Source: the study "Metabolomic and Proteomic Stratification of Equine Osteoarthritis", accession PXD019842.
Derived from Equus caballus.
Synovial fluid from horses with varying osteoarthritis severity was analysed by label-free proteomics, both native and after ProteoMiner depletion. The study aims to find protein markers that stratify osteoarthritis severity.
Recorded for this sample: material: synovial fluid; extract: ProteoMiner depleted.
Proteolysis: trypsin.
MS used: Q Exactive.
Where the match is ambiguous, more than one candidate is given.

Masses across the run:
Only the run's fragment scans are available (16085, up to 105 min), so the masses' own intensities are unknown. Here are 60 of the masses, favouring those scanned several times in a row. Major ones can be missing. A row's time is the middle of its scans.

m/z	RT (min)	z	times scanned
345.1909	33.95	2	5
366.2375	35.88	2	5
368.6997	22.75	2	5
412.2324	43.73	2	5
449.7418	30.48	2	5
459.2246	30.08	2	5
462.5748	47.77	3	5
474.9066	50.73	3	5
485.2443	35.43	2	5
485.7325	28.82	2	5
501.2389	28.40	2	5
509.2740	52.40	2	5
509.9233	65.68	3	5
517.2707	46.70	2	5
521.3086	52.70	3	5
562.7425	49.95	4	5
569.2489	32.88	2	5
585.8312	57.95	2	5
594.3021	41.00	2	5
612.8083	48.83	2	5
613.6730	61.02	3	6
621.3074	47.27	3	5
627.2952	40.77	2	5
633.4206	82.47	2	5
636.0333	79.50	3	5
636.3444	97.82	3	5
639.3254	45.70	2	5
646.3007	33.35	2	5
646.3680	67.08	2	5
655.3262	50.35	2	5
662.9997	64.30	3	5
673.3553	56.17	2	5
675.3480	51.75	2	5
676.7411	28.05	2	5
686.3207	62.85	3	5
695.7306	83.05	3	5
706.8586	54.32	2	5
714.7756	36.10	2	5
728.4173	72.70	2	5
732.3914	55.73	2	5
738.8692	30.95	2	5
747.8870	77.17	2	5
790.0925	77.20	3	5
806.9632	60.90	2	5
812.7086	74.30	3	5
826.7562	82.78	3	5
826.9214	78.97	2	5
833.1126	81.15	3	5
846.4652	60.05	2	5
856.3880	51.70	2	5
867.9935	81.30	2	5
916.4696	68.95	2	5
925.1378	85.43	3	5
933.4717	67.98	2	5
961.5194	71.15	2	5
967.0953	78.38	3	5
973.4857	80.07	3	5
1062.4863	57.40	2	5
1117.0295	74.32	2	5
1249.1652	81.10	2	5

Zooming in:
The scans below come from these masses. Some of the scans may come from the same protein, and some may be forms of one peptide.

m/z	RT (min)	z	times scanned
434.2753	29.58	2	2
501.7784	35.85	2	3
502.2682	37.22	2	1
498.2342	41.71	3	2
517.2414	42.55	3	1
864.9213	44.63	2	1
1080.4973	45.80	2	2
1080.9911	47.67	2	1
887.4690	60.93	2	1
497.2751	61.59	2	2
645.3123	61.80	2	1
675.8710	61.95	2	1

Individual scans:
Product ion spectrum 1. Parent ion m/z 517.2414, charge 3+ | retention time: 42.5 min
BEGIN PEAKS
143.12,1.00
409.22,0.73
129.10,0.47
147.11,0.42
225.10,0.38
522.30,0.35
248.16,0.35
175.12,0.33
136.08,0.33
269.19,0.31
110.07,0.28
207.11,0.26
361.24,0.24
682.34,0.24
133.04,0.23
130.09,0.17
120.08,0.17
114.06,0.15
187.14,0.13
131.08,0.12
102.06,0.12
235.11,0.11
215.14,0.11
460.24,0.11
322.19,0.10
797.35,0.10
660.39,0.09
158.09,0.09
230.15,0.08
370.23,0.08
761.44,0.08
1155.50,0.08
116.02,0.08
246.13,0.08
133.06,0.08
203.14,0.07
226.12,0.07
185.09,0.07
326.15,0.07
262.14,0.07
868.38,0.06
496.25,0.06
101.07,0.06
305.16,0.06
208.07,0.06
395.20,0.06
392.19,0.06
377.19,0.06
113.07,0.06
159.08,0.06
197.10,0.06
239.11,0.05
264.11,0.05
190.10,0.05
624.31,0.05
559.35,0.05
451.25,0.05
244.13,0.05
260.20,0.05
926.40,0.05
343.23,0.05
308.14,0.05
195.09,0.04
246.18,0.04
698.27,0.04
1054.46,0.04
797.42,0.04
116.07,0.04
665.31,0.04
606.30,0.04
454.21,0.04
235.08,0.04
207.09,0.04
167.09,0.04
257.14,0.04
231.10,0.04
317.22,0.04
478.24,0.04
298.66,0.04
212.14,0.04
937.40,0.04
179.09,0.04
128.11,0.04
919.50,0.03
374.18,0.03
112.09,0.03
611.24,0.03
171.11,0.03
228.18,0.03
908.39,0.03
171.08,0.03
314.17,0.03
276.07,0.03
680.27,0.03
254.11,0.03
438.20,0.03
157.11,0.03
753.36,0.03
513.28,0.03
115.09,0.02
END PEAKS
Proposed sequence: [Carbamidomethyl]-ISHTQEDC[Carbamidomethyl]LSFR
Estimated confidence: 75%
Runners-up: ISH[Carbamidomethyl]TQEDC[Carbamidomethyl]LSFR - 15%
Protein: Complement C3 (C3, A0A9L0RG95)
Ion assignments (best match):
imm Q	101.07
imm E	102.06
imm H	110.07
imm R-NH3	112.09
imm F	120.08
imm C(cam)	133.04
a1	143.12
y1-H2O	157.11
y1-NH3	158.09
b1	171.11
y1	175.12
a2	230.15
y2-NH3	305.16
internal-SHT-H2O	308.14
y2	322.19
internal-SHT	326.15
b3-H2O	377.19
y3-NH3	392.19
b3	395.20
y3	409.22
internal-SHTQ	454.21
b4-H2O	478.24
b4	496.25
y4	522.30
b5-H2O	606.30
b5	624.31
y5-NH3	665.31
y5	682.34
b6	753.36
y6	797.35
b7	868.38
y7-H2O	908.39
y7	926.40
y8	1054.46
y9	1155.50

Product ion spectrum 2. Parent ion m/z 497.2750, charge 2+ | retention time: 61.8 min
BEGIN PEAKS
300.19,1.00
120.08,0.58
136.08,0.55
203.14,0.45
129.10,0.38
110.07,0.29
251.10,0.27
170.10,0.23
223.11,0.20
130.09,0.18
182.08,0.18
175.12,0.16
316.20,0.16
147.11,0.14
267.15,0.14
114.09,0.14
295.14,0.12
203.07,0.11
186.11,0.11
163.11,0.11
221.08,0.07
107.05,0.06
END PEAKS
Proposed sequence: none found

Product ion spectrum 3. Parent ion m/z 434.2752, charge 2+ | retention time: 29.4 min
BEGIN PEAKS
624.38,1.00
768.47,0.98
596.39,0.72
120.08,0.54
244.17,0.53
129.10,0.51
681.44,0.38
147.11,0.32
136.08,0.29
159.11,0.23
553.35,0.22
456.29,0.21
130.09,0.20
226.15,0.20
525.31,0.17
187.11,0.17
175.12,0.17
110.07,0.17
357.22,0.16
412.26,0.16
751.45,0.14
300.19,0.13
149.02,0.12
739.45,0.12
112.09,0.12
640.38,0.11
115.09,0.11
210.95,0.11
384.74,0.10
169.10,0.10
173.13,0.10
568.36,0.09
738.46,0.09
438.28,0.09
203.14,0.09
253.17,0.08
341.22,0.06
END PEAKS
Proposed sequence: VSIRPAPK
Estimated confidence: 99%
Protein: Complement C3 (C3, A0A9L0RG95)
Ion assignments:
imm R-NH3	112.09
y1-H2O	129.10
y1-NH3	130.09
y1	147.11
a2	159.11
b2-H2O	169.10
b2	187.11
y2-H2O	226.15
y2	244.17
b3	300.19
y6(2+)	341.22
internal-SIR	357.22
y7(2+)	384.74
y4	412.26
b4-H2O	438.28
b4	456.29
b5	553.35
y5	568.36
a6	596.39
b6	624.38
y6	681.44
y7-NH3	751.45
y7	768.47

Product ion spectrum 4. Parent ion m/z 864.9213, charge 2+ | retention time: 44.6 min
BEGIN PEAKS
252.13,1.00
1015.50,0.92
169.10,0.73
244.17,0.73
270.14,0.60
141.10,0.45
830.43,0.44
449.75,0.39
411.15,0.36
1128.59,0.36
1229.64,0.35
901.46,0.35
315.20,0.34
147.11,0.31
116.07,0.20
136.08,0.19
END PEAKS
Proposed sequence: ESDPATINAATDLDAPK
Estimated confidence: 99%
Protein: Tenascin (TNC, A0A3Q2HD92)
Ion assignments:
internal-PA-CO	141.10
y1	147.11
internal-PA	169.10
y2	244.17
internal-PAT-H2O	252.13
internal-PAT	270.14
y3	315.20
b4-H2O	411.15
y8	830.43
y9	901.46
y10	1015.50
y11	1128.59
y12	1229.64

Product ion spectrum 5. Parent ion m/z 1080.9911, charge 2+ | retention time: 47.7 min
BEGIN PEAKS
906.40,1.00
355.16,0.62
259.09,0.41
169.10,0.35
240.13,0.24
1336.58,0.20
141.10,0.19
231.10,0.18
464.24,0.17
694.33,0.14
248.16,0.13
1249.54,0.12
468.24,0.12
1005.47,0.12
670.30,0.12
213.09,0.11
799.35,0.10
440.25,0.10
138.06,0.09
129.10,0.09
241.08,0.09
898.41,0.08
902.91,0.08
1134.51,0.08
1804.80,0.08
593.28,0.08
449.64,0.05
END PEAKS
Proposed sequence: EEVPAADLSDQ[Deamidated]VPDTESETK
Estimated confidence: 99%
Protein: Complement C3 (C3, A0A9L0RG95)
Ion assignments:
y1-H2O	129.10
internal-PA-CO	141.10
internal-PA	169.10
internal-PD	213.09
a2	231.10
internal-PAA	240.13
b2-H2O	241.08
y2	248.16
b2	259.09
internal-PAAD	355.16
y4	464.24
internal-PAADL	468.24
y5	593.28
y6	694.33
y8	906.40
y9	1005.47
y10	1134.51
y11	1249.54
y12	1336.58

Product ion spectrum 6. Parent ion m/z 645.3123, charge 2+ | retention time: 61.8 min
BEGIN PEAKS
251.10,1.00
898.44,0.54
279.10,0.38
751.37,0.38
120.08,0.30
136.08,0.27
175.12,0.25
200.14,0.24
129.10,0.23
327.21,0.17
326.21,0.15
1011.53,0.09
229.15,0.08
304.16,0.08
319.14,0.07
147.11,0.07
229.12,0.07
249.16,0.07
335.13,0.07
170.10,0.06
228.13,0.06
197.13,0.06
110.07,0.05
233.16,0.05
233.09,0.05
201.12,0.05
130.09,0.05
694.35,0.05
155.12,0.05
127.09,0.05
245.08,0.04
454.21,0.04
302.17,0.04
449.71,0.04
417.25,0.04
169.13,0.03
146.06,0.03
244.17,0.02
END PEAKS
Proposed sequence: DYIFGNYIER
Estimated confidence: 99%
Protein: Inter-alpha-trypsin inhibitor heavy chain H3 (ITIH3, F7AE68)
Ion assignments:
imm F	120.08
imm Y	136.08
y1	175.12
a2	251.10
b2	279.10
y2	304.16
internal-FGN	319.14
internal-GNY	335.13
y3	417.25
y5	694.35
y6	751.37
y7	898.44
y8	1011.53

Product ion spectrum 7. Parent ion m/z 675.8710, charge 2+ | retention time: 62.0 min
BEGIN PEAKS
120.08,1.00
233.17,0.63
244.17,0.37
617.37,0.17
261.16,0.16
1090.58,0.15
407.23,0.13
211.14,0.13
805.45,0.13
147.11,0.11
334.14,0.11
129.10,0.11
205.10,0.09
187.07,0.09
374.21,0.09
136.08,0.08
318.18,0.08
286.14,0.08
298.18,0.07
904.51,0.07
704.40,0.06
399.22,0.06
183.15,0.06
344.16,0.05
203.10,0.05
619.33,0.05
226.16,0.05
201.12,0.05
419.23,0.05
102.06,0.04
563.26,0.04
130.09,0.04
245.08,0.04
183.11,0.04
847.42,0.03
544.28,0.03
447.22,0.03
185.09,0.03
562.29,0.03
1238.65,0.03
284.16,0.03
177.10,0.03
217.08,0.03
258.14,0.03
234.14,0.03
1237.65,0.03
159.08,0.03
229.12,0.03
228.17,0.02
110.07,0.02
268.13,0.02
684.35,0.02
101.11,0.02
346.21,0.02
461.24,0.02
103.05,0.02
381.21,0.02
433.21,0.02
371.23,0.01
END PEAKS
Proposed sequence: LFGEVTSPLYPK
Estimated confidence: 99%
Protein: Complement C1r subcomponent (C1R, F6Z5L1)
Ion assignments:
imm K	101.11
imm E	102.06
imm F	120.08
y1-H2O	129.10
y1-NH3	130.09
imm Y	136.08
y1	147.11
internal-GE-CO	159.08
internal-FG-CO	177.10
internal-VT-H2O	183.11
internal-PL-CO	183.15
internal-SP	185.09
internal-GE	187.07
internal-VT	201.12
internal-FG	205.10
internal-PL	211.14
y2-H2O	226.16
internal-EV	229.12
a2	233.17
y2	244.17
b2	261.16
internal-GEV-H2O	268.13
internal-GEV	286.14
internal-SPL	298.18
b3	318.18
internal-FGE	334.14
internal-PLY	374.21
internal-TSPL	399.22
y3	407.23
a4	419.23
internal-FGEV	433.21
b4	447.22
internal-SPLY	461.24
y5	617.37
y11(2+)	619.33
y6	704.40
y7	805.45
y8	904.51
y10	1090.58
y11	1237.65
y11 13C	1238.65

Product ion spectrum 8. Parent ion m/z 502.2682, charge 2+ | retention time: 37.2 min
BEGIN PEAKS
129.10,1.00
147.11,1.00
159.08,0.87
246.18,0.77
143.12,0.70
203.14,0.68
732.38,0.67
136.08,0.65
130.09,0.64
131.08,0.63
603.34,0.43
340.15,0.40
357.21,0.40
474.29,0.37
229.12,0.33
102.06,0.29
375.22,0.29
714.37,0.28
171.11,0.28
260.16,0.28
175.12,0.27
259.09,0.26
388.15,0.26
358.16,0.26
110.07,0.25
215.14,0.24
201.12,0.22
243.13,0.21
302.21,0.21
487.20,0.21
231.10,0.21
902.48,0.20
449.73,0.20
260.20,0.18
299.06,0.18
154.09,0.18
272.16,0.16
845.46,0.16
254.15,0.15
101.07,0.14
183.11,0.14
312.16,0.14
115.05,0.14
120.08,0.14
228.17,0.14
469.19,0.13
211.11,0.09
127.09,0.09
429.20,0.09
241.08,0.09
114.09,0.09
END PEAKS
Proposed sequence: TGLQ[Deamidated]EVEVK
Estimated confidence: 99%
Protein: Complement C3 (C3, A0A9L0RG95)
Ion assignments:
imm E	102.06
y1-H2O	129.10
y1-NH3	130.09
a2	131.08
internal-GL-CO	143.12
y1	147.11
b2	159.08
internal-GL	171.11
internal-EV-CO	201.12
internal-EV-H2O	211.11
internal-LQ[Deamidated]-CO	215.14
y2-H2O	228.17
internal-EV	229.12
internal-Q[Deamidated]E-CO	231.10
internal-Q[Deamidated]E-H2O	241.08
internal-LQ[Deamidated]	243.13
y2	246.18
b3-H2O	254.15
internal-Q[Deamidated]E	259.09
b3	272.16
internal-Q[Deamidated]EV-H2O	340.15
y3-H2O	357.21
internal-Q[Deamidated]EV	358.16
y3	375.22
internal-GLQ[Deamidated]E	429.20
y4	474.29
internal-Q[Deamidated]EVE	487.20
y5	603.34
y6-H2O	714.37
y6	732.38
y7	845.46
y8	902.48

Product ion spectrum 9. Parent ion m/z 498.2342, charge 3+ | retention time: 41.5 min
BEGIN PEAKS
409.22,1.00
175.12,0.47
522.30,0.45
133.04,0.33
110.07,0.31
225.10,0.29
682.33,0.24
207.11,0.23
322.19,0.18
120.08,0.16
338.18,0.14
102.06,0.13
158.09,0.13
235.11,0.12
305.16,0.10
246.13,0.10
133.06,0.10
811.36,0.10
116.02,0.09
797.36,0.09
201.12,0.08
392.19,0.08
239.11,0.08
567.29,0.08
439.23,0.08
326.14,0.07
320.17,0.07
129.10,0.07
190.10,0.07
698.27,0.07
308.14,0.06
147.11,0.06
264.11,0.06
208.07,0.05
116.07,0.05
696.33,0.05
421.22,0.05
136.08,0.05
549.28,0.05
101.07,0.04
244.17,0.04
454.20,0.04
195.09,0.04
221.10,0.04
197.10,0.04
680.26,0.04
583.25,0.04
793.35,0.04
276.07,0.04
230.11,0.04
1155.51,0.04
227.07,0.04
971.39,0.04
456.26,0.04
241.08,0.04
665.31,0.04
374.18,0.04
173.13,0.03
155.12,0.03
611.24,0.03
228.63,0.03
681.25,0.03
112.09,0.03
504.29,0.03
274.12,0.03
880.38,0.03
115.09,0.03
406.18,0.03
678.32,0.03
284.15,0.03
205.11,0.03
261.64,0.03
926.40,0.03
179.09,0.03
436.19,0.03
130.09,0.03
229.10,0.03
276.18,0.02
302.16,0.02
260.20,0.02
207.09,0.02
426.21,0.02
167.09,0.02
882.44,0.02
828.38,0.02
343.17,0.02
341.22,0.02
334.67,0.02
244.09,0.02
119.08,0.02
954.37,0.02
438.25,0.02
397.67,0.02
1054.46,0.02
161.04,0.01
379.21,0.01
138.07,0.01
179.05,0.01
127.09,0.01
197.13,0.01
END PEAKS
Proposed sequence: ISHTQEDC[Carbamidomethyl]LSFR
Estimated confidence: 99%
Protein: Complement C3 (C3, A0A9L0RG95)
Ion assignments:
imm Q	101.07
imm E	102.06
imm H	110.07
imm R-NH3	112.09
imm F	120.08
imm C(cam)	133.04
y1-NH3	158.09
a2	173.13
y1	175.12
internal-SH-CO	197.10
b2	201.12
y3(2+)	205.11
internal-SH-H2O	207.09
internal-SF-CO	207.11
internal-HT-H2O	221.10
internal-SH	225.10
internal-TQ	230.11
internal-SF	235.11
internal-HT	239.11
internal-C[Carbamidomethyl]L-CO	246.13
internal-C[Carbamidomethyl]L	274.12
internal-DC[Carbamidomethyl]	276.07
b5(2+)	284.15
y2-NH3	305.16
internal-SHT-H2O	308.14
b3-H2O	320.17
y2	322.19
internal-SHT	326.14
b3	338.18
y3-NH3	392.19
b7-NH3(2+)	397.67
b7(2+)	406.18
y3	409.22
b4-H2O	421.22
b4	439.23
internal-SHTQ	454.20
y4-H2O	504.29
y4	522.30
b5-H2O	549.28
b5	567.29
y5-NH3	665.31
b6-H2O	678.32
y5	682.33
b6	696.33
b7-H2O	793.35
y6	797.36
b7	811.36
y7	926.40
b8-NH3	954.37
b8	971.39
y8	1054.46
y9	1155.51

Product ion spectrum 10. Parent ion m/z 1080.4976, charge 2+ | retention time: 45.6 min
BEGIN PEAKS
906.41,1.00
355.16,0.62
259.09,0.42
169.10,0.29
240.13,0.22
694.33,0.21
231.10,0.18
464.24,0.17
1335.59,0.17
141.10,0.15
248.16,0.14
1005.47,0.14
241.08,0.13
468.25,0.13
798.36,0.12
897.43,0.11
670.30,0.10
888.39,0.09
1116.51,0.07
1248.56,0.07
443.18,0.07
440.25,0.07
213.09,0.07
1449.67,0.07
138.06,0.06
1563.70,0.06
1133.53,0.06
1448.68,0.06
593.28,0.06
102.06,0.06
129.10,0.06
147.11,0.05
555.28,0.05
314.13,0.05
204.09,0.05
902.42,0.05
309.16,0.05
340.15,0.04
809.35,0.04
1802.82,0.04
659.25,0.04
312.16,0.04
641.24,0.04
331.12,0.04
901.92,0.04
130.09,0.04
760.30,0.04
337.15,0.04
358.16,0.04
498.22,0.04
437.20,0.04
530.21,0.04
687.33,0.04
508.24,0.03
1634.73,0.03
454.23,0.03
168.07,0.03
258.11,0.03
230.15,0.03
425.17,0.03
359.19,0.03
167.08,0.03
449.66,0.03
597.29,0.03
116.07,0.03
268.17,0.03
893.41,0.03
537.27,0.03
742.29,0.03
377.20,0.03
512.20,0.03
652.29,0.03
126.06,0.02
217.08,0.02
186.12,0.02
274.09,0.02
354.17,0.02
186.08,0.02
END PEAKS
Compared with scan 5, this peptide measures about 0.99 Da lighter. Shared peaks include that scan's b2, y2, y4, y5, y6, y8 and y9. Moved by the same mass: that scan's y10 to 1133.53, y11 to 1248.56, y12 to 1335.59.
Proposed sequence: EEVPAADLSDQVPDTESETK
Estimated confidence: 99%
Protein: Complement C3 (C3, A0A9L0RG95)
Ion assignments:
a1	102.06
y1-H2O	129.10
y1-NH3	130.09
internal-PA-CO	141.10
y1	147.11
internal-PA	169.10
internal-PD	213.09
internal-DT	217.08
y2-H2O	230.15
a2	231.10
internal-PAA	240.13
b2-H2O	241.08
y2	248.16
internal-AAD	258.11
b2	259.09
internal-VPA	268.17
internal-VPD	312.16
internal-PDT	314.13
internal-SDQ	331.12
b3-H2O	340.15
internal-PAAD	355.16
b3	358.16
y3-H2O	359.19
y3	377.20
b4-H2O	437.20
internal-PDTE	443.18
y4	464.24
internal-PAADL	468.25
b5-H2O	508.24
internal-PDTES	530.21
internal-PAADLS	555.28
y5	593.28
b6	597.29
internal-PDTESE	659.25
y6	694.33
y7	809.35
y8-H2O	888.39
y17-NH3(2+)	893.41
y17(2+)	901.92
y17(2+) 13C	902.42
y8	906.41
y9	1005.47
y10-NH3	1116.51
y10	1133.53
y11	1248.56
y12	1335.59
y13	1448.68
y13 13C	1449.67
y14	1563.70
y15	1634.73
y17	1802.82

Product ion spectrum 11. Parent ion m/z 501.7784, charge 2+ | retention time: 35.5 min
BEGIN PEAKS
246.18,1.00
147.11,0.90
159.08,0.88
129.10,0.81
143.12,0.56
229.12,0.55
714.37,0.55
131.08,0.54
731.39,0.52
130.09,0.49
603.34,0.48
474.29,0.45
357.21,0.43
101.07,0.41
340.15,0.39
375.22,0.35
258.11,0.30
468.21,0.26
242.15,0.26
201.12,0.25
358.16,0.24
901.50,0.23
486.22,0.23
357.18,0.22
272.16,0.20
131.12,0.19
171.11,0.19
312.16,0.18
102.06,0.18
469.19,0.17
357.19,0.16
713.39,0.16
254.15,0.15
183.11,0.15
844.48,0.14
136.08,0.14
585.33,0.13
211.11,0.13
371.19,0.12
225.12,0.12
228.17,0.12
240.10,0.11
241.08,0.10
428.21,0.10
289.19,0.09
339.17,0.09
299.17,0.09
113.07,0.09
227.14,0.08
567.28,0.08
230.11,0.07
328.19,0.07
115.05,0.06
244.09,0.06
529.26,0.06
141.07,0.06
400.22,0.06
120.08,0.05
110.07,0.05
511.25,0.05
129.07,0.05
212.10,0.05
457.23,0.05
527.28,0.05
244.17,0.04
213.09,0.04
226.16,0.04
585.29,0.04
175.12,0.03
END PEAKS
Compared with scan 8, the neutral mass is about 0.98 Da lighter. Recurring here: that scan's b2, b3, y1, y2, y3, y4 and y5. Shifted by that mass: scan 8's y6 to 731.39, y7 to 844.48, y8 to 901.50.
Proposed sequence: TGLQEVEVK
Estimated confidence: 99%
Protein: Complement C3 (C3, A0A9L0RG95)
Ion assignments:
imm Q	101.07
imm E	102.06
y1-H2O	129.10
y1-NH3	130.09
a2	131.08
b2-H2O	141.07
internal-GL-CO	143.12
y1	147.11
b2	159.08
internal-GL	171.11
internal-EV-CO	201.12
internal-EV-H2O	211.11
y2-H2O	228.17
internal-EV	229.12
internal-QE-CO	230.11
internal-QE-H2O	240.10
internal-LQ	242.15
a3	244.17
y2	246.18
b3-H2O	254.15
internal-QE	258.11
b3	272.16
internal-GLQ	299.17
internal-VEV	328.19
internal-QEV-H2O	339.17
internal-EVE-H2O	340.15
internal-QEV	357.18
y6-H2O(2+)	357.19
y3-H2O	357.21
internal-EVE	358.16
internal-LQE	371.19
y3	375.22
b4	400.22
internal-GLQE	428.21
internal-EVEV	457.23
y4	474.29
internal-QEVE	486.22
b5-H2O	511.25
b5	529.26
y5-H2O	585.33
y5	603.34
y6-H2O	713.39
y6-NH3	714.37
y6	731.39
y7	844.48
y8	901.50

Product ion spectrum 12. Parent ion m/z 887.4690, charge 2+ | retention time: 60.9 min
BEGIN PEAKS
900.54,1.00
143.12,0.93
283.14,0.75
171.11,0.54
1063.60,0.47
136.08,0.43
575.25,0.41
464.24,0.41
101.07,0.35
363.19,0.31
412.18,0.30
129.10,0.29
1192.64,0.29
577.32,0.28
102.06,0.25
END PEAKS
Proposed sequence: GLEPGQEYPILLTSEK
Estimated confidence: 90%
Protein: Tenascin (TNC, A0A3Q2HD92)
Ion assignments:
imm Q	101.07
imm E	102.06
y1-H2O	129.10
imm Y	136.08
a2	143.12
b2	171.11
internal-PGQ	283.14
y3	363.19
internal-EPGQ	412.18
y4	464.24
internal-PGQEY	575.25
y5	577.32
y8	900.54
y9	1063.60
y10	1192.64

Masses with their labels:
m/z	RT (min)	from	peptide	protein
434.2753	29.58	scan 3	VSIRPAPK	Complement C3 (A0A9L0RG95)
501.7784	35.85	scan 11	TGLQEVEVK	Complement C3 (A0A9L0RG95)
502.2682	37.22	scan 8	TGLQ[Deamidated]EVEVK	Complement C3 (A0A9L0RG95)
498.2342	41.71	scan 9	ISHTQEDC[Carbamidomethyl]LSFR	Complement C3 (A0A9L0RG95)
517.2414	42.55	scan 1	[Carbamidomethyl]-ISHTQEDC[Carbamidomethyl]LSFR (site uncertain)	Complement C3 (A0A9L0RG95)
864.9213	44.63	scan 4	ESDPATINAATDLDAPK	TNC
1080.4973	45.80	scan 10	EEVPAADLSDQVPDTESETK	Complement C3 (A0A9L0RG95)
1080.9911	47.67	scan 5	EEVPAADLSDQ[Deamidated]VPDTESETK	Complement C3 (A0A9L0RG95)
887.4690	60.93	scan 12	GLEPGQEYPILLTSEK	TNC
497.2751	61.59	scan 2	not assigned	-
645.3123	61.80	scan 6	DYIFGNYIER	ITIH3
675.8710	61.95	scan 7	LFGEVTSPLYPK	C1R

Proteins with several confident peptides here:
- Scans 1, 3, 5, 8, 9, 10 and 11: 4 peptides of Complement C3 (C3, A0A9L0RG95). These scans cover residues 978-986, 1033-1052, 1438-1445 and 1524-1535 of its 1736 residues.
- Scans 4 and 12: 2 peptides of Tenascin (TNC, A0A3Q2HD92). These scans cover residues 973-989 and 1042-1057 of its 2384 residues.